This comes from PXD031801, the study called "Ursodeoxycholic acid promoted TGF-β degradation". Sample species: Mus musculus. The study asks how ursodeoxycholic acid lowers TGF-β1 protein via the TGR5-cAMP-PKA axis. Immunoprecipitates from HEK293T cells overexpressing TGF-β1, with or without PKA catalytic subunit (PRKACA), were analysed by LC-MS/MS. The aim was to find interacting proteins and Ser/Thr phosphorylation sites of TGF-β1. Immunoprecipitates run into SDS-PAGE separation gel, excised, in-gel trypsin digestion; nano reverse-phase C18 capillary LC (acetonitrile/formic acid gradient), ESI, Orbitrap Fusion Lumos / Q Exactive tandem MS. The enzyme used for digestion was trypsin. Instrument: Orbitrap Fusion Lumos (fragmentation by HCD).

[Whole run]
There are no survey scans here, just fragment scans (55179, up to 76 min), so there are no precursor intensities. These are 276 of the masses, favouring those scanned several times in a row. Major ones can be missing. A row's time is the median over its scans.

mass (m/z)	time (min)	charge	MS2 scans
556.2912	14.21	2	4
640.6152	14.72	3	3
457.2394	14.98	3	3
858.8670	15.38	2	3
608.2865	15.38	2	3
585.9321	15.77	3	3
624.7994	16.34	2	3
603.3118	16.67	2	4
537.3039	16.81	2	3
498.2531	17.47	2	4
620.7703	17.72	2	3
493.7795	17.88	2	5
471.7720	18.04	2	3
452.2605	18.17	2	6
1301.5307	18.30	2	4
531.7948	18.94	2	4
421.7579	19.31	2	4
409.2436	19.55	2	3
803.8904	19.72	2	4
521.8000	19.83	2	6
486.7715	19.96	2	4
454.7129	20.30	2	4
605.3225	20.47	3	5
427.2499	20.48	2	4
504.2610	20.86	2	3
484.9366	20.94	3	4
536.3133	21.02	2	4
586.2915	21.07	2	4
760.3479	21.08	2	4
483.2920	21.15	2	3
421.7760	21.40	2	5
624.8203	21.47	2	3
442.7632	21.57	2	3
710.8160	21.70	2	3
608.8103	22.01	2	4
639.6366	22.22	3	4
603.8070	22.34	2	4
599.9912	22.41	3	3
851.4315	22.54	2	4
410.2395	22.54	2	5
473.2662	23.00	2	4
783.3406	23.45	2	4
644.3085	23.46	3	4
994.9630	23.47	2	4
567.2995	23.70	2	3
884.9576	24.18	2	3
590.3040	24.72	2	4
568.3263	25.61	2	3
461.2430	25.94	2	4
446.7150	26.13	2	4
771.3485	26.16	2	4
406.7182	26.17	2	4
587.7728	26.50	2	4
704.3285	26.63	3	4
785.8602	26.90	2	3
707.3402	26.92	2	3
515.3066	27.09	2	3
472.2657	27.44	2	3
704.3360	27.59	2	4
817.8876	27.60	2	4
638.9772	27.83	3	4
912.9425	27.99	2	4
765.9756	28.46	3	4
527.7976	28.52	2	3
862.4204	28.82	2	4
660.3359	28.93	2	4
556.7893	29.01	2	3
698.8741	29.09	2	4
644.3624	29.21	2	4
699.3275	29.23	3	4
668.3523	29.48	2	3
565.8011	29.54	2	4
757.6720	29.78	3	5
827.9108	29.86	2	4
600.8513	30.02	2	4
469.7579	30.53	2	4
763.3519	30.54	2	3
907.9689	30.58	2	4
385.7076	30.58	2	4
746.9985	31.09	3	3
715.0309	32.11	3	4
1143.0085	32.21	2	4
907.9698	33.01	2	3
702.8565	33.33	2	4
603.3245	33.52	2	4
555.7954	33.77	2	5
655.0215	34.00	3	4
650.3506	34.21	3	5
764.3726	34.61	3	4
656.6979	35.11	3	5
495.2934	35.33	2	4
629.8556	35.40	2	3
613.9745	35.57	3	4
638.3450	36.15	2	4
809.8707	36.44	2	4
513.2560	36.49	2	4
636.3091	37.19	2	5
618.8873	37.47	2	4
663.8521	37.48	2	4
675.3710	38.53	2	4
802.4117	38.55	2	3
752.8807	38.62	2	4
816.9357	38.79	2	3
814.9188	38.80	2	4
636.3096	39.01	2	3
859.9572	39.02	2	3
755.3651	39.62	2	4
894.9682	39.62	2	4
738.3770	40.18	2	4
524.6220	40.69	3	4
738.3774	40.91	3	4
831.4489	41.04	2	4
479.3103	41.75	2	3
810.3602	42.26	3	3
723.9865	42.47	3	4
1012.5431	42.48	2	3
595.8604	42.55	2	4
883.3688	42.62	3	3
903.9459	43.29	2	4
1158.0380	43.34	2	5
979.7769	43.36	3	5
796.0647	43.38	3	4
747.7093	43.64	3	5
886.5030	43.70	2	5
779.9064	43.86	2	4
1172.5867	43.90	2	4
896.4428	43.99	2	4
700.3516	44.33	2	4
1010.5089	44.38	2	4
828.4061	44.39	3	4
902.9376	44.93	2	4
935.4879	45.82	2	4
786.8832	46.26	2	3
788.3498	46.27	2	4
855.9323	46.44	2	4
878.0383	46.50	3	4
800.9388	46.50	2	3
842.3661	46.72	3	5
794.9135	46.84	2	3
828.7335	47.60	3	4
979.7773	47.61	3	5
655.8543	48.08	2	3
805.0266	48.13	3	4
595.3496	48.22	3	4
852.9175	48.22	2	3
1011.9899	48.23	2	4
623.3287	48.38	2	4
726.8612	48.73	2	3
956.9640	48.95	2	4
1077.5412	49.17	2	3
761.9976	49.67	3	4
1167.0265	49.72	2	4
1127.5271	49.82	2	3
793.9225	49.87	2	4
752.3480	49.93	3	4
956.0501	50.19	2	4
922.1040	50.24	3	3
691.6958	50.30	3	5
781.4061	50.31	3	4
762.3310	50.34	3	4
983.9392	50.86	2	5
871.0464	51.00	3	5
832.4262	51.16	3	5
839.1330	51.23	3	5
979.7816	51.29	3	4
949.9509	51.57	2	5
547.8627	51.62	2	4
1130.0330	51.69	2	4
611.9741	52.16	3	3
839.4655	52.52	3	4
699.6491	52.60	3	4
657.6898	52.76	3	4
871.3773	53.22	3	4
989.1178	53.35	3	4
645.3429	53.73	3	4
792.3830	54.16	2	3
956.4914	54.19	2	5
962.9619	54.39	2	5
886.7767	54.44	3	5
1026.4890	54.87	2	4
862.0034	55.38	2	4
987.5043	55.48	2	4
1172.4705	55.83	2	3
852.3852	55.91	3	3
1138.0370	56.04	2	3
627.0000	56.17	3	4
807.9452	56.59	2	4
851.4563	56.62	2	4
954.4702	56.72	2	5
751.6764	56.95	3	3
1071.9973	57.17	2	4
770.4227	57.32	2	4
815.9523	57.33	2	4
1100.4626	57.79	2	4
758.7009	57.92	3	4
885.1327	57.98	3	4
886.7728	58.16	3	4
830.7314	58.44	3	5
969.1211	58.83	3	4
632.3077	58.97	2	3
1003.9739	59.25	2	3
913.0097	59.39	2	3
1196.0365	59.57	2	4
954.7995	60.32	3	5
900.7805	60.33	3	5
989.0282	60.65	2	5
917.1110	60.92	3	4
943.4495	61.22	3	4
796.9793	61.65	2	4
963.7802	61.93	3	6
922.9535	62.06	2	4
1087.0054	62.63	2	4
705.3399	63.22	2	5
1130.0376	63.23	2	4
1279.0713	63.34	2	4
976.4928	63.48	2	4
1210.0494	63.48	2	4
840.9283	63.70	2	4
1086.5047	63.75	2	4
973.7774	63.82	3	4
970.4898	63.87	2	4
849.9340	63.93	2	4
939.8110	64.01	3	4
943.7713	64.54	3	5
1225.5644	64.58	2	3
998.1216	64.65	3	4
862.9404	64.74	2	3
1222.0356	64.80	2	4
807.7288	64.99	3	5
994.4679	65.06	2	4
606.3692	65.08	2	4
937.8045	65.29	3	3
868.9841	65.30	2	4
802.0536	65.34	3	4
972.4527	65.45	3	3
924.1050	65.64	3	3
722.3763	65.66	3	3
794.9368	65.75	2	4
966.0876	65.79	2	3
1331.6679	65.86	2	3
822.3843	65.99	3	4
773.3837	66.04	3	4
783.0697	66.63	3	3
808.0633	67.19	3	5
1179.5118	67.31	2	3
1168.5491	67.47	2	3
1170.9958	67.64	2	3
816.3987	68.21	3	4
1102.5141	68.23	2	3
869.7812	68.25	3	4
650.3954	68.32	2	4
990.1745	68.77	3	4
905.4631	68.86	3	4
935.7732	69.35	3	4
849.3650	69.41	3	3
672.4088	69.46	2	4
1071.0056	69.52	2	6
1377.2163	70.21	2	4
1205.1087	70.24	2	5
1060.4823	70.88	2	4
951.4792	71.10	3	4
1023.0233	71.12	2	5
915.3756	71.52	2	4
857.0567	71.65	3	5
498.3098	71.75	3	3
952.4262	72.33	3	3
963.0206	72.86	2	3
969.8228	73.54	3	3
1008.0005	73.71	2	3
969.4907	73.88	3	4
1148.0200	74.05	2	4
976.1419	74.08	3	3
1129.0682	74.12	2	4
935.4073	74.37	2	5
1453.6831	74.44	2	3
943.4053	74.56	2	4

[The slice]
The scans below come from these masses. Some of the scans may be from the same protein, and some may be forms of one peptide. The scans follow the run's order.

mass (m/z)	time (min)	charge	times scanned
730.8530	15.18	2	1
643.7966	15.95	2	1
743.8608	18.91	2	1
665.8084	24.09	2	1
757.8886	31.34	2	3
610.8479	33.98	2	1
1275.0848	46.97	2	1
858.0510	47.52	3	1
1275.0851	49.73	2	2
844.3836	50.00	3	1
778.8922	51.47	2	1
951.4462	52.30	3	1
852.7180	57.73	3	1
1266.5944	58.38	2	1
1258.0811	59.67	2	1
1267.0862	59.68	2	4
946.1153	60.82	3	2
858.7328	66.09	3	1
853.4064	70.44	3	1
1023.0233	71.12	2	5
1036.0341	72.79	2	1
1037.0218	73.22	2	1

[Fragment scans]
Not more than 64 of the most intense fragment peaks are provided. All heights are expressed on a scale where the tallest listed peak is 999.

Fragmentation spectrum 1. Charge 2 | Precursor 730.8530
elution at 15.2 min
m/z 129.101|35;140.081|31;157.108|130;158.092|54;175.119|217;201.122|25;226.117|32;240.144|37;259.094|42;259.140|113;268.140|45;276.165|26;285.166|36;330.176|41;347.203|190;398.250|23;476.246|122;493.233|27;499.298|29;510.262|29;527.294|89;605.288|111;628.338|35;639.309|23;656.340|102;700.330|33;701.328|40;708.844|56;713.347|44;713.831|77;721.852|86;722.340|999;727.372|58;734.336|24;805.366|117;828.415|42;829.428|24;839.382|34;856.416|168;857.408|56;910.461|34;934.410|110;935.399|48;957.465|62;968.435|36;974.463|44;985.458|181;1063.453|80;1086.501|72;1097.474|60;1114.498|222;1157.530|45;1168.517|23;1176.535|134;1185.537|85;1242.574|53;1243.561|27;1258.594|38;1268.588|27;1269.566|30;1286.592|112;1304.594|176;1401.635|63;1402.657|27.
Peak identities:
mz,ion
175.12,y1
276.17,y2
347.20,y3
476.25,y4
605.29,y5
734.34,y6
805.37,y7
934.41,y8
1063.45,y9
1176.54,y10
1304.59,y11
285.17,b2
398.25,b3
527.29,b4
656.34,b5
727.37,b6
856.42,b7
985.46,b8
493.23,b8^2
1114.50,b9
1185.54,b10
1286.59,b11
157.11,y1-18
158.09,y1-17
259.14,y2-17
330.18,y3-17
268.14,b2-17
510.26,b4-17
639.31,b5-17
839.38,b7-17
968.44,b8-17
1097.47,b9-17
1168.52,b10-17
1269.57,b11-17
499.30,a4
628.34,a5
828.42,a7
957.47,a8
1086.50,a9
1258.59,a11
721.85,precursor-18^2
722.34,precursor-17^2
259.09,internal-EE
Assignment: RQLEEAEEEATR
Estimated probability: 99%
Other possibilities: none found
From: Myosin-10 (Myh10, Q61879)

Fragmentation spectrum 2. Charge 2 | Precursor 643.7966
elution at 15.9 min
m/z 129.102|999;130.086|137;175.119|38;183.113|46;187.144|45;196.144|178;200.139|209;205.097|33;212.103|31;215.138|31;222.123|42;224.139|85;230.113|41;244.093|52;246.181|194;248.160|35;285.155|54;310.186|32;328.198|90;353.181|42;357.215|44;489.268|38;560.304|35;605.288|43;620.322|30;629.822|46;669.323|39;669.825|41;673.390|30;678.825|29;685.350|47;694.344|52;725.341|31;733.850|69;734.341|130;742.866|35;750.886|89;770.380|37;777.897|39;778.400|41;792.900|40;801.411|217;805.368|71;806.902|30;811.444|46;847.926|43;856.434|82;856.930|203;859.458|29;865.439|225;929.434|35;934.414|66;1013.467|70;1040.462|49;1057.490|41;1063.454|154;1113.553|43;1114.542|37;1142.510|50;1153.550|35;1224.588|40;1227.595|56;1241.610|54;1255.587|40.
Peak identities: nothing assigned
Assignment: no reliable match

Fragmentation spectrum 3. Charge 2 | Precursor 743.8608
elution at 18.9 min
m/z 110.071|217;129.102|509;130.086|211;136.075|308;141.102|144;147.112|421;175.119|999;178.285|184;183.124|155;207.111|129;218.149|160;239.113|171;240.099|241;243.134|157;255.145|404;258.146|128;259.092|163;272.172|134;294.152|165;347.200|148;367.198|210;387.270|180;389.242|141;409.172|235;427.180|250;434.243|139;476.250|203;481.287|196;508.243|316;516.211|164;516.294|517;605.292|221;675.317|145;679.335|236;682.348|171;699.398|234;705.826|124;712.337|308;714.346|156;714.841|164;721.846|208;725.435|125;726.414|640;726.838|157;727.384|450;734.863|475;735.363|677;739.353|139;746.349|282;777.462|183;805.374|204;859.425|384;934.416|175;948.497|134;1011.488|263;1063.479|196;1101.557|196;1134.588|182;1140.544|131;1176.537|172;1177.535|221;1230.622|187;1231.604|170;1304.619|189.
Relative to scan 1, this peptide measures about 26.02 Da heavier. Shared peaks include that scan's y1, y3, y4, y5, y7, y8, y10 and y11. Moved by the same mass: scan 1's b5 to 682.35, b8 to 1011.49.
Peak identities:
mz,ion
175.12,y1
347.20,y3
476.25,y4
605.29,y5
805.37,y7
934.42,y8
1176.54,y10
1304.62,y11
183.12,b1
682.35,b5
1011.49,b8
294.15,b2-17
734.86,precursor-18^2
735.36,precursor-18^2 isotope
1177.54,y10 isotope
Assignment: [Delta:H(2)C(2)]-RQLEEAEEEATR
Estimated probability: 85%
Other possibilities: none found
From: Myosin-10 (Myh10, Q61879)

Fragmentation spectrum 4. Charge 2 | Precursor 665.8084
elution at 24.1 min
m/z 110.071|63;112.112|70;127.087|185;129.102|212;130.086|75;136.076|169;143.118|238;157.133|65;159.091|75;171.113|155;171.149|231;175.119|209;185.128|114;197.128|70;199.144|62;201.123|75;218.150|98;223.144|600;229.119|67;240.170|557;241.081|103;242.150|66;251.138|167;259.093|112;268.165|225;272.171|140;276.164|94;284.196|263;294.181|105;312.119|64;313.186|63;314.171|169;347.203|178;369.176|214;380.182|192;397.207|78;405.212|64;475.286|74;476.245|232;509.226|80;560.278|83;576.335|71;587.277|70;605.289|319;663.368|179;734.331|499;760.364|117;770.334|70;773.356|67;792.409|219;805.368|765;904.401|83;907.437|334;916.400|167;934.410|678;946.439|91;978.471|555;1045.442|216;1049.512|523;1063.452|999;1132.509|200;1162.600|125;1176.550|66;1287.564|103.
Relative to scan 3, the neutral mass is about 156.10 Da lighter. The peaks in common include scan 3's y1, y3, y4, y5, y7 and y8.
Peak identities:
mz,ion
175.12,y1
276.16,y2
347.20,y3
476.25,y4
605.29,y5
734.33,y6
805.37,y7
934.41,y8
1063.45,y9
268.17,b2
397.21,b3
587.28,y5-18
916.40,y8-18
1045.44,y9-18
251.14,b2-17
380.18,b3-17
509.23,b4-17
127.09,a1
240.17,a2
241.08,internal-EE-18
259.09,internal-EE
Assignment: [Delta:H(2)C(2)]-QLEEAEEEATR
Estimated probability: 75%
Other possibilities: none found
From: Myosin-10 (Myh10, Q61879), if the peptide is right

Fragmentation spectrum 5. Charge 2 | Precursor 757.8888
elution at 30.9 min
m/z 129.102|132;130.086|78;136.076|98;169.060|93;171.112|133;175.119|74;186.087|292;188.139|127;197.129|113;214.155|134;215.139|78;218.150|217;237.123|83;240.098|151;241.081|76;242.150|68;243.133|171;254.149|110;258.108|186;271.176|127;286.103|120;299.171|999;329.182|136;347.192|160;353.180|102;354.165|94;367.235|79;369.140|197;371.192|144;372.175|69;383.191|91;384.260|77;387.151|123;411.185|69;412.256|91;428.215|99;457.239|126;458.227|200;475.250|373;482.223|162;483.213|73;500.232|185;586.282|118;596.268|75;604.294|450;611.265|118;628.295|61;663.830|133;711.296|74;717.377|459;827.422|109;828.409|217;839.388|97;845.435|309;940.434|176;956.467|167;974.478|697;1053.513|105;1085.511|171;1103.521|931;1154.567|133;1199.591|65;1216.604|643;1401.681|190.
Peak identities:
mz,ion
218.15,y2
347.19,y3
475.25,y4
604.29,y5
717.38,y6
845.44,y7
974.48,y8
1103.52,y9
1216.60,y10
1401.68,y12
171.11,b2
299.17,b3
412.26,b4
129.10,y1-18
130.09,y1-17
329.18,y3-18
457.24,y4-18
458.23,y4-17
586.28,y5-18
827.42,y7-18
828.41,y7-17
956.47,y8-18
1085.51,y9-18
663.83,y11-18^2
271.18,a3
384.26,a4
186.09,internal-GQ
214.16,internal-QL-28
215.14,internal-LE-28
240.10,internal-EQ-18
242.15,internal-QL
243.13,internal-LE
258.11,internal-EQ
353.18,internal-QLE-18
354.17,internal-LEE-18
369.14,internal-EEQ-18
371.19,internal-QLE
372.18,internal-LEE
387.15,internal-EEQ
428.22,internal-GQLE
500.23,internal-QLEE
Assignment: IGQLEEQLEQEAK
Estimated probability: 99%
Other possibilities: none found
From: Myosin-10 (Myh10, Q61879)

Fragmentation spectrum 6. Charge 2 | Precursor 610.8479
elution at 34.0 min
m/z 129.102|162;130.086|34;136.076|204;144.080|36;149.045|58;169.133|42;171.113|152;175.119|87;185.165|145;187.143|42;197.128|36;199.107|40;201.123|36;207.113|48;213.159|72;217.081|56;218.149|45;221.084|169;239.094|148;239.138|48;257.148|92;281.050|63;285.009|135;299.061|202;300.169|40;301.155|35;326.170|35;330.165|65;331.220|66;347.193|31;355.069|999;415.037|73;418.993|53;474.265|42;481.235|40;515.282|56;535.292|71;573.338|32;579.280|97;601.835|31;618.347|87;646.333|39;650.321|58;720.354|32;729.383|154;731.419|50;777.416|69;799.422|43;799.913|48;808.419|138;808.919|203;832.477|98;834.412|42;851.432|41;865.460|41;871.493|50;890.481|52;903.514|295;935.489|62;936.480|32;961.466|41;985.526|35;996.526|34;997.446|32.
Peak identities:
mz,ion
218.15,y2
347.19,y3
618.35,y6
731.42,y7
832.48,y8
903.51,y9
129.10,y1-18
130.09,y1-17
201.12,y2-17
330.17,y3-17
300.17,b2-18
301.16,b2-17
985.53,b9-18
601.84,precursor-18^2
Assignment: [Acetyl]-FKATISALEAK
Estimated probability: 85%
Other possibilities: none found
From: Myosin-10 (Myh10, Q61879)

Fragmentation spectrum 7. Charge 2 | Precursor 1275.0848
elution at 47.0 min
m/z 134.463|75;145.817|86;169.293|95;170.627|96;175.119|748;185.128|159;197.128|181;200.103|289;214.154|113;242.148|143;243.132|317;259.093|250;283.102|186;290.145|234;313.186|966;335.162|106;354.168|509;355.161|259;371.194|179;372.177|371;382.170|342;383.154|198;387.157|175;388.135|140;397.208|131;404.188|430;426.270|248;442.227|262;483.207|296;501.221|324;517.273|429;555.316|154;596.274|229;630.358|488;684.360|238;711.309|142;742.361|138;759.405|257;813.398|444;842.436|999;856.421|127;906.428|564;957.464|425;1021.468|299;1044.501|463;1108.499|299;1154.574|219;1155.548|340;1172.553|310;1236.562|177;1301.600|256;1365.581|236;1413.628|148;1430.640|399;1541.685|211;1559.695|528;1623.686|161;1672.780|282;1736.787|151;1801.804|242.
Peak identities:
mz,ion
175.12,y1
290.15,y2
404.19,y3
517.27,y4
630.36,y5
759.41,y6
906.43,y7
1021.47,y8
1108.50,y9
1236.56,y10
1365.58,y11
1623.69,y13
1736.79,y14
185.13,b2
313.19,b3
426.27,b4
555.32,b5
684.36,b6
813.40,b7
387.16,y3-17
742.36,y6-17
842.44,y7-64
957.46,y8-64
1044.50,y9-64
1172.55,y10-64
1301.60,y11-64
1430.64,y12-64
1801.80,y15-64
200.10,internal-AQ
214.15,internal-QL-28
242.15,internal-QL
243.13,internal-LE
259.09,internal-EE
354.17,internal-LEE-18
371.19,internal-QLE
372.18,internal-LEE
388.14,internal-EEE
501.22,internal-LEEE
Assignment: IAQLEEELEEEQSN[Deamidated]M[Oxidation]ELLNDR
Estimated probability: 99%
Other possibilities: none found
From: Myosin-10 (Myh10, Q61879)

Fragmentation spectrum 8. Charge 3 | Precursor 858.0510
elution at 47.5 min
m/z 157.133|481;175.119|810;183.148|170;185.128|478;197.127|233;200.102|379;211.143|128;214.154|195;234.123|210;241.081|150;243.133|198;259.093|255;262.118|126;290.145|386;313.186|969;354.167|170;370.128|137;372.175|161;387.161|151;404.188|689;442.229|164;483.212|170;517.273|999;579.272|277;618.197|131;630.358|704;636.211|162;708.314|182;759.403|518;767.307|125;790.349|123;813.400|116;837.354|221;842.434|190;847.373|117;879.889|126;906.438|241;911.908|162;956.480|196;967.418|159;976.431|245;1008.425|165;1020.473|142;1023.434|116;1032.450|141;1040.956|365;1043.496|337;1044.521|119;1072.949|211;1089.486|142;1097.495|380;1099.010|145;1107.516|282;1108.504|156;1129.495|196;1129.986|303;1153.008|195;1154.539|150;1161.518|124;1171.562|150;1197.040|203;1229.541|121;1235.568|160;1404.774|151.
Relative to scan 7, the neutral mass is about 22.98 Da heavier. The peaks in common include scan 7's b3, y1, y2, y3, y4, y5, y6 and y7.
Peak identities:
mz,ion
175.12,y1
290.15,y2
404.19,y3
517.27,y4
630.36,y5
759.40,y6
906.44,y7
1020.47,y8
1107.52,y9
1235.57,y10
185.13,b2
313.19,b3
579.27,b5
708.31,b6
837.35,b7
387.16,y3-17
842.43,y7-64
956.48,y8-64
1089.49,y9-18
1171.56,y10-64
157.13,a2
200.10,internal-AQ
241.08,internal-EE-18
243.13,internal-EL
259.09,internal-EE
354.17,internal-EEL-18
372.18,internal-EEL
Assignment: IAQLEEELEEEQSNM[Oxidation]ELLNDR and an aluminium ion in place of three protons (+23.958 Da), position not fixed by the fragments
Estimated probability: 90%
Other possibilities: none found
From: Myosin-10 (Myh10, Q61879)

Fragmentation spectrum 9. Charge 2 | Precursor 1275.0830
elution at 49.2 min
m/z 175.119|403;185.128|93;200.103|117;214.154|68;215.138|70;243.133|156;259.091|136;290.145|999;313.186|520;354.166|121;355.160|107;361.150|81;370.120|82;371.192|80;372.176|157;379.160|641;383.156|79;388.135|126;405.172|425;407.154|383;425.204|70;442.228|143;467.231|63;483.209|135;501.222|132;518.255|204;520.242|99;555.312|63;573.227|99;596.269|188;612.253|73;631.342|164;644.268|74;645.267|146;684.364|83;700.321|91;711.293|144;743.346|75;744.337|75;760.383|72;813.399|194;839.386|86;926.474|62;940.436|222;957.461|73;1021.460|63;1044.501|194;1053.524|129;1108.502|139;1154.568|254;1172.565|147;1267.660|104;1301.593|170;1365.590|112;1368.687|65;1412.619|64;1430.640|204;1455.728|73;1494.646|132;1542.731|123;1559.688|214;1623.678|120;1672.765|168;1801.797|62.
The same precursor as scan 7, but 2 min later. A modification may sit on another residue here, which would move the fragments between the two sites. The peaks in common include scan 7's b5, b7, y1, y2, y8, y9, y11 and y13.
Peak identities:
mz,ion
175.12,y1
290.15,y2
405.17,y3
518.26,y4
631.34,y5
760.38,y6
1021.46,y8
1108.50,y9
1365.59,y11
1494.65,y12
1623.68,y13
185.13,b2
313.19,b3
555.31,b5
813.40,b7
926.47,b8
957.46,y8-64
1301.59,y11-64
1430.64,y12-64
1559.69,y13-64
1672.77,y14-64
1801.80,y15-64
354.17,internal-LEE-18
371.19,internal-QLE
372.18,internal-LEE
388.14,internal-EEE
442.23,internal-AQLE
501.22,internal-LEEE
Assignment: IAQLEEELEEEQSNM[Oxidation]ELLN[Deamidated]DR
Estimated probability: 95%
Other possibilities: none found
From: Myosin-10 (Myh10, Q61879)

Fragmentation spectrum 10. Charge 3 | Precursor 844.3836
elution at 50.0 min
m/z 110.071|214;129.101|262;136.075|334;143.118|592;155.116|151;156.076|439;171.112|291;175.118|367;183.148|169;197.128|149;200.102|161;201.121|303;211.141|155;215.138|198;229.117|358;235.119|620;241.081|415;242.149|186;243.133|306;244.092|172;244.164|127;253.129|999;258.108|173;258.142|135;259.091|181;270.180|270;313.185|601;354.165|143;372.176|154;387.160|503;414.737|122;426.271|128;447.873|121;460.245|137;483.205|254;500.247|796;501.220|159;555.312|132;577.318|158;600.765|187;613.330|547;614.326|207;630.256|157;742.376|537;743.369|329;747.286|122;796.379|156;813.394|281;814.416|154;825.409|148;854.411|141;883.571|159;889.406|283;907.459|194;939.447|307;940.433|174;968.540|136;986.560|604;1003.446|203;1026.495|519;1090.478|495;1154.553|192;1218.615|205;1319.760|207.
Relative to scan 9, the neutral mass is about 18.02 Da lighter. Recurring here: that scan's b3, b5, b7 and y1. Shifted by that mass: scan 9's y3 to 387.16, y5 to 613.33, y6 to 742.38, y8 to 1003.45, y9 to 1090.48.
Peak identities:
mz,ion
175.12,y1
387.16,y3
500.25,y4
613.33,y5
742.38,y6
889.41,y7
1003.45,y8
1090.48,y9
313.19,b3
426.27,b4
555.31,b5
813.39,b7
825.41,y7-64
939.45,y8-64
600.77,y10-18^2
796.38,b7-17
354.17,internal-LEE-18
372.18,internal-LEE
501.22,internal-LEEE
Assignment: IAQLEEELEEEQSNM[Oxidation]ELLN[Ammonia-loss]DR
Estimated probability: 75%
Other possibilities: none found
From: Myosin-10 (Myh10, Q61879), if the peptide is right

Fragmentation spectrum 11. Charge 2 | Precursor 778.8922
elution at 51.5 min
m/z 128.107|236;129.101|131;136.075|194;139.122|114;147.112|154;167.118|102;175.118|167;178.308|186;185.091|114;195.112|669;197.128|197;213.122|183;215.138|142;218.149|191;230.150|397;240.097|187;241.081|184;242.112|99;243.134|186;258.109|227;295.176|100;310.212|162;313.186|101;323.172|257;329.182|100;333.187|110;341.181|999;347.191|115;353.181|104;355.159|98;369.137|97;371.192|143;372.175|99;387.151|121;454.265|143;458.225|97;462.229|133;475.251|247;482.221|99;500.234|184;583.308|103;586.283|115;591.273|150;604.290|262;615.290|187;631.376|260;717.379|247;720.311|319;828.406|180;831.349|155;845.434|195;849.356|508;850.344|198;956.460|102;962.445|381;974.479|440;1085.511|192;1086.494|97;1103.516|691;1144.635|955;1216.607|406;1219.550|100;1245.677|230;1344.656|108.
Relative to scan 5, the neutral mass is about 42.01 Da heavier. The peaks in common include that scan's y3, y4, y5, y6, y7, y8, y9 and y10. Moved by the same mass: scan 5's b2 to 213.12, b3 to 341.18, b4 to 454.27.
Peak identities:
mz,ion
147.11,y1
218.15,y2
347.19,y3
475.25,y4
604.29,y5
717.38,y6
845.43,y7
974.48,y8
1103.52,y9
1216.61,y10
1344.66,y11
213.12,b2
341.18,b3
454.27,b4
583.31,b5
129.10,y1-18
329.18,y3-18
458.23,y4-17
586.28,y5-18
828.41,y7-17
956.46,y8-18
1085.51,y9-18
1086.49,y9-17
195.11,b2-18
323.17,b3-18
128.11,a1
313.19,a3
215.14,internal-LE-28
240.10,internal-EQ-18
243.13,internal-LE
258.11,internal-EQ
353.18,internal-QLE-18
369.14,internal-EEQ-18
371.19,internal-QLE
372.18,internal-LEE
387.15,internal-EEQ
500.23,internal-QLEE
Assignment: [Acetyl]-IGQLEEQLEQEAK
Estimated probability: 85%
Other possibilities: none found
From: Myosin-10 (Myh10, Q61879)

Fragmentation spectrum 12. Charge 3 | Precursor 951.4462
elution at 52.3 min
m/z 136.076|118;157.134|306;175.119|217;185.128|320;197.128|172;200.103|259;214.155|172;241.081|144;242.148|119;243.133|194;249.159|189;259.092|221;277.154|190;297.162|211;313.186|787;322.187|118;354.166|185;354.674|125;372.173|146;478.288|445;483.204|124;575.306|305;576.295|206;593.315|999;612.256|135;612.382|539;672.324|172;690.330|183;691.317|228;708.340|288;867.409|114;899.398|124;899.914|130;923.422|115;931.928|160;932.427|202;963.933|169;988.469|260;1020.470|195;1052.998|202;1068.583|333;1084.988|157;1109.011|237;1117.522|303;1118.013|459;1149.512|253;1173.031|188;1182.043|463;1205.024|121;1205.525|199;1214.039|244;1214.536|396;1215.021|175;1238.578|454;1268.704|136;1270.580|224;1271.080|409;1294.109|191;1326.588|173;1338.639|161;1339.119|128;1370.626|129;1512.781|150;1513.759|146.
Against scan 7, this peptide measures about 303.16 Da heavier. Recurring here: scan 7's b2, b3 and y1. Moved by the same mass: scan 7's y2 to 593.32 (y4 here).
Peak identities:
mz,ion
175.12,y1
322.19,y2
478.29,y3
593.32,y4
297.16,y4^2
708.34,y5
354.67,y5^2
899.40,y14^2
963.93,y15^2
1020.47,y16^2
1084.99,y17^2
1149.51,y18^2
1214.04,y19^2
1270.58,y20^2
185.13,b2
313.19,b3
575.31,y4-18
576.30,y4-17
690.33,y5-18
691.32,y5-17
867.41,y14-64^2
931.93,y15-64^2
988.47,y16-64^2
1053.00,y17-64^2
1205.02,y19-18^2
1205.53,y19-17^2
1238.58,y20-64^2
157.13,a2
200.10,internal-AQ
214.16,internal-QL-28
241.08,internal-EE-18
242.15,internal-QL
243.13,internal-LE
259.09,internal-EE
354.17,internal-LEE-18
372.17,internal-LEE
932.43,y15-64^2 isotope
1214.54,y19^2 isotope
1271.08,y20^2 isotope
Assignment: IAQLEEELEEEQSNM[Oxidation]ELLN[Deamidated]DRFR
Estimated probability: 99%
Other possibilities: none found
From: Myosin-10 (Myh10, Q61879)

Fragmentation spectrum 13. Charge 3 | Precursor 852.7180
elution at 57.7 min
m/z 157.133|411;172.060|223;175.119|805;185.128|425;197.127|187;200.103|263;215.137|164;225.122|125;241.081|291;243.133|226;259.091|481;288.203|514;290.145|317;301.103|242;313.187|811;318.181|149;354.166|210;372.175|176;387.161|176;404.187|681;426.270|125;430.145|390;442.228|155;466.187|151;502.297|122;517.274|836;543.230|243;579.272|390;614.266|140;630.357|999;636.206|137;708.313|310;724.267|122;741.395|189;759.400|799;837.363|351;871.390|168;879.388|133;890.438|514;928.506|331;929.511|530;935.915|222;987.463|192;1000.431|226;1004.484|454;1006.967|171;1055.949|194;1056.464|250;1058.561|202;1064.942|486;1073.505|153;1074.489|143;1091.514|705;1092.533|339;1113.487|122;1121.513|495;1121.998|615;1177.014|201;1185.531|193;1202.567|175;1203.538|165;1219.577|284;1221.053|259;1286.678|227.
Compared with scan 8, this peptide measures about 16.00 Da lighter. The peaks in common include scan 8's b6, b7, y1, y2, y3, y4, y5 and y6. Moved by the same mass: that scan's y7 to 890.44, y8 to 1004.48, y9 to 1091.51, y10 to 1219.58.
Peak identities:
mz,ion
175.12,y1
290.15,y2
404.19,y3
517.27,y4
630.36,y5
759.40,y6
890.44,y7
1004.48,y8
1091.51,y9
1219.58,y10
185.13,b2
313.19,b3
426.27,b4
579.27,b5
708.31,b6
837.36,b7
387.16,y3-17
741.40,y6-18
987.46,y8-17
1073.51,y9-18
1074.49,y9-17
157.13,a2
200.10,internal-AQ
215.14,internal-EL-28
225.12,internal-EL-18
241.08,internal-EE-18
243.13,internal-EL
259.09,internal-EE
354.17,internal-EEL-18
372.18,internal-EEL
466.19,internal-AQLE[Cation:Al]
Assignment: IAQLEEELEEEQSNMELLNDR and an aluminium ion in place of three protons (+23.958 Da), position not fixed by the fragments
Estimated probability: 90%
Other possibilities: none found
From: Myosin-10 (Myh10, Q61879)

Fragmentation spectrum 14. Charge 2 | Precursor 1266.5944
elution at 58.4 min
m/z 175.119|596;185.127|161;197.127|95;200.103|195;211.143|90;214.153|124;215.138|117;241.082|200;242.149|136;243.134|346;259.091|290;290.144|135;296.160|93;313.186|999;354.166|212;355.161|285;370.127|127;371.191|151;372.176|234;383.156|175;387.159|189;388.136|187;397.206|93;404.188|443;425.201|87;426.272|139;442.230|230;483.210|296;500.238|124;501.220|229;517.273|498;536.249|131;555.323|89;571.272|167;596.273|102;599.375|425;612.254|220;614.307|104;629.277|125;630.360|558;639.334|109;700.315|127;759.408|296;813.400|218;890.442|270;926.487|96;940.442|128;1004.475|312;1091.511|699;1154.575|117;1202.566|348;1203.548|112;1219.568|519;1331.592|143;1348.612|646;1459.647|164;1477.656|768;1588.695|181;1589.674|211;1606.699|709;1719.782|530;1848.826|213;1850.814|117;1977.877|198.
Against scan 13, this peptide measures about 23.96 Da lighter. The peaks in common include scan 13's y3, y4, y5, y6, y7, y8, y9 and y10. Moved by the same mass: scan 13's b5 to 555.32, b7 to 813.40.
Peak identities:
mz,ion
175.12,y1
290.14,y2
404.19,y3
517.27,y4
630.36,y5
759.41,y6
890.44,y7
1004.48,y8
1091.51,y9
1219.57,y10
1348.61,y11
1477.66,y12
1606.70,y13
1719.78,y14
1848.83,y15
1977.88,y16
185.13,b2
313.19,b3
426.27,b4
555.32,b5
813.40,b7
926.49,b8
387.16,y3-17
500.24,y4-17
1202.57,y10-17
1331.59,y11-17
1459.65,y12-18
1588.70,y13-18
1589.67,y13-17
296.16,b3-17
200.10,internal-AQ
214.15,internal-QL-28
215.14,internal-LE-28
241.08,internal-EE-18
242.15,internal-QL
243.13,internal-LE
259.09,internal-EE
354.17,internal-LEE-18
370.13,internal-EEE-18
371.19,internal-QLE
372.18,internal-LEE
388.14,internal-EEE
442.23,internal-AQLE
501.22,internal-LEEE
Assignment: IAQLEEELEEEQSNMELLNDR
Estimated probability: 99%
Other possibilities: none found
From: Myosin-10 (Myh10, Q61879)

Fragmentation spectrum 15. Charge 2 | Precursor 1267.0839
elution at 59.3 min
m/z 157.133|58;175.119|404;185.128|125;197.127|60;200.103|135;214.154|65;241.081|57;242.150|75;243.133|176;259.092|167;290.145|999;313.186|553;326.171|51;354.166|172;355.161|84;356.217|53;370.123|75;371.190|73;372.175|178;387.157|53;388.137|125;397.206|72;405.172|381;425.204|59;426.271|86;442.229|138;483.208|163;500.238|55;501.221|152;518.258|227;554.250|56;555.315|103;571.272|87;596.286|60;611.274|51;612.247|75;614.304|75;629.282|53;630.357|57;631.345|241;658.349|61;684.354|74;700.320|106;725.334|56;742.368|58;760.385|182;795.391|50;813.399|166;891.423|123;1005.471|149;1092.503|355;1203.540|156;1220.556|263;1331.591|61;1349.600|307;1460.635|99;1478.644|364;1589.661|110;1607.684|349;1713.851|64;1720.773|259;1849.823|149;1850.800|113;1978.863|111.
Against scan 14, the neutral mass is about 0.98 Da heavier. The peaks in common include scan 14's b2, b3, b4, b5, b7, y1 and y2. Shifted by that mass: that scan's y3 to 405.17, y4 to 518.26, y5 to 631.35, y6 to 760.39, y7 to 891.42.
Peak identities:
mz,ion
175.12,y1
290.15,y2
405.17,y3
518.26,y4
631.35,y5
760.39,y6
891.42,y7
1005.47,y8
1092.50,y9
1220.56,y10
1349.60,y11
1478.64,y12
1607.68,y13
1720.77,y14
1849.82,y15
1978.86,y16
185.13,b2
313.19,b3
426.27,b4
555.32,b5
684.35,b6
813.40,b7
387.16,y3-18
742.37,y6-18
1203.54,y10-17
1331.59,y11-18
1460.64,y12-18
1589.66,y13-18
795.39,b7-18
157.13,a2
200.10,internal-AQ
214.15,internal-QL-28
241.08,internal-EE-18
242.15,internal-QL
243.13,internal-LE
259.09,internal-EE
354.17,internal-LEE-18
356.22,internal-ELL
370.12,internal-EEE-18
371.19,internal-QLE
372.18,internal-LEE
388.14,internal-EEE
442.23,internal-AQLE
500.24,internal-QLEE
501.22,internal-LEEE
Assignment: IAQLEEELEEEQSNMELLN[Deamidated]DR
Estimated probability: 99%
Other possibilities: none found
From: Myosin-10 (Myh10, Q61879)

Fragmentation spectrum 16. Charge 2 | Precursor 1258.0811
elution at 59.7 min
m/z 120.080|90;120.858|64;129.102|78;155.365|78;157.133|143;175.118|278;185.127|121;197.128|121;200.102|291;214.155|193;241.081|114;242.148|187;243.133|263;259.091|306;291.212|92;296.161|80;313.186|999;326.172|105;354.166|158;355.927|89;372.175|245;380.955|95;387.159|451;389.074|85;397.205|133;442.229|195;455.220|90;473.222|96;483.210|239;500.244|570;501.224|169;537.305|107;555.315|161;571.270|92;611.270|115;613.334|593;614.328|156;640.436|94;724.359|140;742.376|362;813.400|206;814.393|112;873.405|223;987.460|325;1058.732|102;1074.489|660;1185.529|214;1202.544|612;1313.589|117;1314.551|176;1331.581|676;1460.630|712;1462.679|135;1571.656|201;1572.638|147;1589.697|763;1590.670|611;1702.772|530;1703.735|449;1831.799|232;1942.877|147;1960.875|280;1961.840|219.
Compared with scan 14, the neutral mass is about 17.03 Da lighter. The peaks in common include scan 14's b2, b3, b5, b7 and y1. Shifted by that mass: scan 14's y3 to 387.16, y4 to 500.24, y5 to 613.33, y6 to 742.38, y7 to 873.41.
Peak identities:
mz,ion
175.12,y1
387.16,y3
500.24,y4
613.33,y5
742.38,y6
873.41,y7
987.46,y8
1074.49,y9
1202.54,y10
1331.58,y11
1460.63,y12
1589.70,y13
1702.77,y14
1831.80,y15
1960.88,y16
185.13,b2
313.19,b3
555.32,b5
813.40,b7
1313.59,b11
483.21,y4-17
724.36,y6-18
1185.53,y10-17
1314.55,y11-17
1571.66,y13-18
1572.64,y13-17
296.16,b3-17
537.31,b5-18
157.13,a2
200.10,internal-AQ
214.16,internal-QL-28
241.08,internal-EE-18
242.15,internal-QL
243.13,internal-LE
259.09,internal-EE
354.17,internal-LEE-18
372.18,internal-LEE
442.23,internal-AQLE
Assignment: IAQLEEELEEEQSNMELLN[Ammonia-loss]DR
Estimated probability: 70%
Other possibilities: none found
From: Myosin-10 (Myh10, Q61879), if the peptide is right

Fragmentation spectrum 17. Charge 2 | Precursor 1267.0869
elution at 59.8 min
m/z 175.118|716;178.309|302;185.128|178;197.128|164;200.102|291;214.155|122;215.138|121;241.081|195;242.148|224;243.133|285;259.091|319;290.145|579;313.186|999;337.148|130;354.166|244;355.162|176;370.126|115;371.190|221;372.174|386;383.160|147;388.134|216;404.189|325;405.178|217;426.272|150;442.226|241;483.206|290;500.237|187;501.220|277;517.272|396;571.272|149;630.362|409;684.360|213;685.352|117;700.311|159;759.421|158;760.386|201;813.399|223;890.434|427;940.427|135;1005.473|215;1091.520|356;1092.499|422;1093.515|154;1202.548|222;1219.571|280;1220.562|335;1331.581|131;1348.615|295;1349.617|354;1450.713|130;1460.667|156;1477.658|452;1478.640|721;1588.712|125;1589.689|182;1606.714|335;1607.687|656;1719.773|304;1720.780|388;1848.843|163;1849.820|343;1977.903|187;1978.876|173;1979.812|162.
Same precursor as scan 15 and at about the same time. A modification may sit on another residue here, which would move the fragments between the two sites. Recurring here: that scan's y9, y10, y11, y12, y13, y14, y15 and y16.
Peak identities:
mz,ion
175.12,y1
290.15,y2
404.19,y3
517.27,y4
630.36,y5
890.43,y7
1005.47,y8
1092.50,y9
1220.56,y10
1349.62,y11
1478.64,y12
1607.69,y13
1720.78,y14
1849.82,y15
1978.88,y16
185.13,b2
313.19,b3
426.27,b4
684.36,b6
813.40,b7
500.24,y4-17
1202.55,y10-18
1331.58,y11-18
1589.69,y13-18
200.10,internal-AQ
214.16,internal-QL-28
215.14,internal-LE-28
241.08,internal-EE-18
242.15,internal-QL
243.13,internal-LE
259.09,internal-EE
354.17,internal-LEE-18
370.13,internal-EEE-18
371.19,internal-QLE
372.17,internal-LEE
388.13,internal-EEE
442.23,internal-AQLE
501.22,internal-LEEE
Assignment: IAQLEEELEEEQSN[Deamidated]MELLNDR
Estimated probability: 95%
Other possibilities: none found
From: Myosin-10 (Myh10, Q61879)

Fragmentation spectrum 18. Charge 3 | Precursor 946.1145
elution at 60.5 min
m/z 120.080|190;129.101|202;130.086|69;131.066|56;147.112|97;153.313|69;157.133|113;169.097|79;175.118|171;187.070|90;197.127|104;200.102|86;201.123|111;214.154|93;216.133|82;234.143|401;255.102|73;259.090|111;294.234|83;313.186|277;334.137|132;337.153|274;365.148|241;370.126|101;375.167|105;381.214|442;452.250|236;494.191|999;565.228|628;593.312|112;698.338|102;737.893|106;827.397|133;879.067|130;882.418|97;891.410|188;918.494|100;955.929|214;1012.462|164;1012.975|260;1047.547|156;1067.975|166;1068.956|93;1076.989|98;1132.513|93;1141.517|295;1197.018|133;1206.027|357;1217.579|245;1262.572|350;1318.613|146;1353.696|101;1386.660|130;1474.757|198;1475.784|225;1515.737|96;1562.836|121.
Compared with scan 12, the neutral mass is about 16.00 Da lighter. Recurring here: scan 12's b3, y1 and y4. Shifted by that mass, divided by the ion's charge: scan 12's y14^2 to 891.41, y15^2 to 955.93, y16^2 to 1012.46, y17^2 to 1076.99, y18^2 to 1141.52.
Peak identities:
mz,ion
175.12,y1
593.31,y4
698.34,y11^2
891.41,y14^2
955.93,y15^2
1012.46,y16^2
1076.99,y17^2
1141.52,y18^2
1206.03,y19^2
1262.57,y20^2
313.19,b3
1067.98,y17-18^2
1132.51,y18-18^2
1197.02,y19-18^2
157.13,a2
120.08,imm. F
Assignment: IAQLEEELEEEQSNMELLN[Deamidated]DRFR
Estimated probability: 55%
Other possibilities: IAQLEEELEEEQSN[Deamidated]MELLNDRFR, 25%
From: Myosin-10 (Myh10, Q61879)

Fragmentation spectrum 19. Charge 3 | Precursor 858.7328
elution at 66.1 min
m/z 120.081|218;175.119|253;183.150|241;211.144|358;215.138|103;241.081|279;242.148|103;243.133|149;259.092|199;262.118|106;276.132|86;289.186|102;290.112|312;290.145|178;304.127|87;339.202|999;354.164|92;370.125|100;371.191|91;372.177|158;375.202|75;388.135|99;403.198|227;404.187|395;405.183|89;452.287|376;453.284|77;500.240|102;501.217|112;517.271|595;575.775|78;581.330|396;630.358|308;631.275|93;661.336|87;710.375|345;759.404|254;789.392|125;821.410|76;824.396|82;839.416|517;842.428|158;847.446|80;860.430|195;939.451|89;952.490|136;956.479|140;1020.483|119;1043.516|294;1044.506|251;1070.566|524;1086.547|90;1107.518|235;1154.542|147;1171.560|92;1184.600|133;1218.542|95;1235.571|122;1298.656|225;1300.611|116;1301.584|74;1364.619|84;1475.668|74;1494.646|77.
Compared with scan 8, this peptide measures about 2.05 Da heavier. Recurring here: that scan's y2, y3, y4, y5, y6, y8, y9 and y10. Moved by the same mass: that scan's b5 to 581.33, b6 to 710.38, b7 to 839.42.
Peak identities:
mz,ion
175.12,y1
290.15,y2
404.19,y3
517.27,y4
630.36,y5
759.40,y6
1020.48,y8
1107.52,y9
1235.57,y10
1364.62,y11
211.14,b2
339.20,b3
452.29,b4
581.33,b5
710.38,b6
839.42,b7
952.49,b8
500.24,y4-17
371.19,y6-18^2
956.48,y8-64
1043.52,y9-64
1218.54,y10-17
1300.61,y11-64
1475.67,y12-18
821.41,b7-18
183.15,a2
215.14,internal-LE-28
241.08,internal-EE-18
242.15,internal-QL
243.13,internal-LE
259.09,internal-EE
354.16,internal-LEE-18
370.13,internal-EEE-18
372.18,internal-LEE
388.14,internal-EEE
501.22,internal-LEEE
Assignment: [Delta:H(2)C(2)]-IAQLEEELEEEQSNM[Oxidation]ELLNDR
Estimated probability: 90%
Other possibilities: none found
From: Myosin-10 (Myh10, Q61879)

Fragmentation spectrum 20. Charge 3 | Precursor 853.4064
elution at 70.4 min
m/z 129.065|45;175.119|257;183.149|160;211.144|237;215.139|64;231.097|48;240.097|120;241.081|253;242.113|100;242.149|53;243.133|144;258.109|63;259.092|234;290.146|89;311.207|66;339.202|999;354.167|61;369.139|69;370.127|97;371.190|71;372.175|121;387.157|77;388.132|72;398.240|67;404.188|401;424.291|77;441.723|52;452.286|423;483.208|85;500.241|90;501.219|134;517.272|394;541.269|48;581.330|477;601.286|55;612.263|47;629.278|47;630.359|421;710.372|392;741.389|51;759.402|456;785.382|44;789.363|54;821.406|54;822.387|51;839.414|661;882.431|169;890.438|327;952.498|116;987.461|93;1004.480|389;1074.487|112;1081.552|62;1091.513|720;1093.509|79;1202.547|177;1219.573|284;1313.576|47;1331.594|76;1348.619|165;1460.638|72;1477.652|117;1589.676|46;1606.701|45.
Relative to scan 19, this peptide measures about 15.98 Da lighter. The peaks in common include that scan's b7, b8, y1, y2, y3, y4, y5 and y6. Shifted by that mass: scan 19's y10 to 1219.57, y11 to 1348.62.
Peak identities:
mz,ion
175.12,y1
290.15,y2
404.19,y3
517.27,y4
630.36,y5
759.40,y6
890.44,y7
1004.48,y8
1091.51,y9
1219.57,y10
1348.62,y11
1477.65,y12
1606.70,y13
211.14,b2
339.20,b3
452.29,b4
581.33,b5
710.37,b6
839.41,b7
952.50,b8
500.24,y4-17
741.39,y6-18
987.46,y8-17
1074.49,y9-17
1202.55,y10-17
601.29,y10-18^2
1331.59,y11-17
1460.64,y12-17
1589.68,y13-17
821.41,b7-18
822.39,b7-17
183.15,a2
311.21,a3
424.29,a4
215.14,internal-LE-28
231.10,internal-EE-28
240.10,internal-EQ-18
241.08,internal-EE-18
242.15,internal-QL
243.13,internal-LE
258.11,internal-EQ
259.09,internal-EE
354.17,internal-LEE-18
370.13,internal-EEE-18
371.19,internal-QLE
372.18,internal-LEE
388.13,internal-EEE
501.22,internal-LEEE
Assignment: [Delta:H(2)C(2)]-IAQLEEELEEEQSNMELLNDR
Estimated probability: 90%
Other possibilities: none found
From: Myosin-10 (Myh10, Q61879)

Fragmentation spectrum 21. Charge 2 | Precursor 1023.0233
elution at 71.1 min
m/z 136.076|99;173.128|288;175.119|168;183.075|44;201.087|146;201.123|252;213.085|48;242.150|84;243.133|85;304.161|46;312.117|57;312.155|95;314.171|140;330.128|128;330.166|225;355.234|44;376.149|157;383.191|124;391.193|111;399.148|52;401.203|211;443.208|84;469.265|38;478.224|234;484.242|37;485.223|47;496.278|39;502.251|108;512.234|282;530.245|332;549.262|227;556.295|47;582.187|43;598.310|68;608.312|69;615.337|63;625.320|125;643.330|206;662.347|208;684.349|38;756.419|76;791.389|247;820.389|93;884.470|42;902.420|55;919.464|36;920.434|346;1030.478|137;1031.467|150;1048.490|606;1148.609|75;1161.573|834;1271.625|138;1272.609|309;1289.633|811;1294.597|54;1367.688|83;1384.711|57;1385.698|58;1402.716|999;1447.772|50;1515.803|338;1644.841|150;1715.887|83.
Peak identities:
mz,ion
175.12,y1
304.16,y2
391.19,y3
478.22,y4
549.26,y5
662.35,y6
791.39,y7
920.43,y8
1048.49,y9
1161.57,y10
1289.63,y11
1402.72,y12
1515.80,y13
1644.84,y14
1715.89,y15
201.12,b2
330.17,b3
401.20,b4
530.25,b5
643.33,b6
756.42,b7
884.47,b8
902.42,y8-18
1030.48,y9-18
1031.47,y9-17
1271.63,y11-18
1272.61,y11-17
1384.71,y12-18
1385.70,y12-17
312.16,b3-18
383.19,b4-18
512.23,b5-18
625.32,b6-18
173.13,a2
502.25,a5
615.34,a6
183.08,internal-EA-18
201.09,internal-EA
242.15,internal-LQ
243.13,internal-LE
312.12,internal-EAE-18
314.17,internal-LEA
330.13,internal-EAE
355.23,internal-ILQ
Assignment: SLEAEILQLQEELASSER
Estimated probability: 99%
Other possibilities: none found
From: Myosin-10 (Myh10, Q61879)

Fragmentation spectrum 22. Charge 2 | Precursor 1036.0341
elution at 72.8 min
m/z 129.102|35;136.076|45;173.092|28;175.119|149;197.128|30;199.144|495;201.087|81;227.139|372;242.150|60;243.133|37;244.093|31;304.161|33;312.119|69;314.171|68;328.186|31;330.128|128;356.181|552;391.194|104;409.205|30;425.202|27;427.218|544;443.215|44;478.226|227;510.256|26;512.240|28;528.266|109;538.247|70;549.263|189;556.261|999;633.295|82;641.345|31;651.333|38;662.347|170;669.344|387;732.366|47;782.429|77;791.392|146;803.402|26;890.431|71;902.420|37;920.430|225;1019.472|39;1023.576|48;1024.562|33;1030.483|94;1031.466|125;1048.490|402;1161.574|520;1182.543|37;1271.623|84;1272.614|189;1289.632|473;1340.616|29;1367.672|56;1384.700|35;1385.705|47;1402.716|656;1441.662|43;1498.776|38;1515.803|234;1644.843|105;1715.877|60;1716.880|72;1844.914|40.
Compared with scan 21, this peptide measures about 26.02 Da heavier. Recurring here: that scan's y8, y9, y10, y11, y12, y13, y14 and y15. Moved by the same mass: that scan's b2 to 227.14, b3 to 356.18, b4 to 427.22, b5 to 556.26, b6 to 669.34.
Peak identities:
mz,ion
175.12,y1
304.16,y2
391.19,y3
478.23,y4
549.26,y5
662.35,y6
791.39,y7
920.43,y8
1048.49,y9
1161.57,y10
1289.63,y11
1402.72,y12
1515.80,y13
1644.84,y14
1715.88,y15
1844.91,y16
227.14,b2
356.18,b3
427.22,b4
556.26,b5
669.34,b6
782.43,b7
1023.58,b9
902.42,y8-18
1030.48,y9-18
1031.47,y9-17
1271.62,y11-18
1272.61,y11-17
1384.70,y12-18
1498.78,y13-17
409.21,b4-18
538.25,b5-18
651.33,b6-18
199.14,a2
328.19,a3
528.27,a5
173.09,internal-EA-28
201.09,internal-EA
242.15,internal-LQ
243.13,internal-LE
312.12,internal-EAE-18
314.17,internal-LEA
330.13,internal-EAE
443.22,internal-LEAE
1385.71,y12-18 isotope
1716.88,y15 isotope
Assignment: [Delta:H(2)C(2)]-SLEAEILQLQEELASSER
Estimated probability: 90%
Other possibilities: none found
From: Myosin-10 (Myh10, Q61879)

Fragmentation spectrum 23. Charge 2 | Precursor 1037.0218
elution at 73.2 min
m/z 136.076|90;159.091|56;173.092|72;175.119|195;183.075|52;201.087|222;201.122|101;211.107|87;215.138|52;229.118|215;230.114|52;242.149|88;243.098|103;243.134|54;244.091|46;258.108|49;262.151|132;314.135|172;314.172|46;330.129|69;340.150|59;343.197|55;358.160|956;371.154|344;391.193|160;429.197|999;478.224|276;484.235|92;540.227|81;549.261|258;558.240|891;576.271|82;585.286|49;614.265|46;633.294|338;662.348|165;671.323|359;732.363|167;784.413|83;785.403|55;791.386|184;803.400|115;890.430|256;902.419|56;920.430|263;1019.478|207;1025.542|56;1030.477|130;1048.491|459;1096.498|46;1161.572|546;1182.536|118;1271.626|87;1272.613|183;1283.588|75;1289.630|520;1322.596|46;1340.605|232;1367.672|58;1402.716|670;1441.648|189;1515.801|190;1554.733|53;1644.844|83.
Compared with scan 21, the neutral mass is about 28.00 Da heavier. Shared peaks include scan 21's y7, y8, y9, y10, y11, y12, y13 and y14. Shifted by that mass: scan 21's b2 to 229.12, b3 to 358.16, b4 to 429.20, b5 to 558.24, b6 to 671.32.
Peak identities:
mz,ion
175.12,y1
391.19,y3
478.22,y4
549.26,y5
662.35,y6
791.39,y7
920.43,y8
1048.49,y9
1161.57,y10
1289.63,y11
1402.72,y12
1515.80,y13
1644.84,y14
229.12,b2
358.16,b3
429.20,b4
558.24,b5
671.32,b6
784.41,b7
1025.54,b9
902.42,y8-18
1030.48,y9-18
1271.63,y11-18
1272.61,y11-17
211.11,b2-18
340.15,b3-18
540.23,b5-18
201.12,a2
173.09,internal-EA-28
183.08,internal-EA-18
201.09,internal-EA
215.14,internal-LE-28
230.11,internal-QE-28
242.15,internal-LQ
243.13,internal-LE
258.11,internal-QE
314.17,internal-LEA
330.13,internal-EAE
Assignment: [Formyl]-SLEAEILQLQEELASSER
Estimated probability: 85%
Other possibilities: none found
From: Myosin-10 (Myh10, Q61879)

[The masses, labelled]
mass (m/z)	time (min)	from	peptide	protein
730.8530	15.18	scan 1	RQLEEAEEEATR	Myh10
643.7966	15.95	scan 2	unlabelled	-
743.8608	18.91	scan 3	[Delta:H(2)C(2)]-RQLEEAEEEATR	Myh10
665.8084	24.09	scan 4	[Delta:H(2)C(2)]-QLEEAEEEATR (uncertain)	Myh10, if the peptide is right
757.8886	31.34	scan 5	IGQLEEQLEQEAK	Myh10
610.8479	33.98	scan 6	[Acetyl]-FKATISALEAK	Myh10
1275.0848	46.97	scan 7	IAQLEEELEEEQSN[Deamidated]M[Oxidation]ELLNDR	Myh10
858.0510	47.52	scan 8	IAQLEEELEEEQSNM[Oxidation]ELLNDR, carrying an aluminium ion in place of three protons (+23.958 Da) at an undetermined site	Myh10
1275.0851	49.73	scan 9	IAQLEEELEEEQSNM[Oxidation]ELLN[Deamidated]DR	Myh10
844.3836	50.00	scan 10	IAQLEEELEEEQSNM[Oxidation]ELLN[Ammonia-loss]DR (uncertain)	Myh10, if the peptide is right
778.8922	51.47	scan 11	[Acetyl]-IGQLEEQLEQEAK	Myh10
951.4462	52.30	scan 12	IAQLEEELEEEQSNM[Oxidation]ELLN[Deamidated]DRFR	Myh10
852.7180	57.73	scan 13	IAQLEEELEEEQSNMELLNDR, carrying an aluminium ion in place of three protons (+23.958 Da) at an undetermined site	Myh10
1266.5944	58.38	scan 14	IAQLEEELEEEQSNMELLNDR	Myh10
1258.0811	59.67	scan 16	IAQLEEELEEEQSNMELLN[Ammonia-loss]DR (uncertain)	Myh10, if the peptide is right
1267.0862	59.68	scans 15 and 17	IAQLEEELEEEQSNMELLN[Deamidated]DR	Myh10
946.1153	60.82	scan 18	IAQLEEELEEEQSNMELLN[Deamidated]DRFR (site uncertain)	Myh10
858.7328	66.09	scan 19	[Delta:H(2)C(2)]-IAQLEEELEEEQSNM[Oxidation]ELLNDR	Myh10
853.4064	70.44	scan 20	[Delta:H(2)C(2)]-IAQLEEELEEEQSNMELLNDR	Myh10
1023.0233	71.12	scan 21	SLEAEILQLQEELASSER	Myh10
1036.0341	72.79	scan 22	[Delta:H(2)C(2)]-SLEAEILQLQEELASSER	Myh10
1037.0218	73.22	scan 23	[Formyl]-SLEAEILQLQEELASSER	Myh10

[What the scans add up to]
- Scans 1, 3, 5, 6, 7, 8, 9, 11, 12, 13, 14, 15, 17, 18, 19, 20, 21, 22 and 23: 6 peptides of Myosin-10 (Myh10, Q61879). These scans cover residues 1684-1701, 1738-1760, 1812-1835 and 1884-1895 of its 1976 residues. Scans 4, 10 and 16 may belong here too.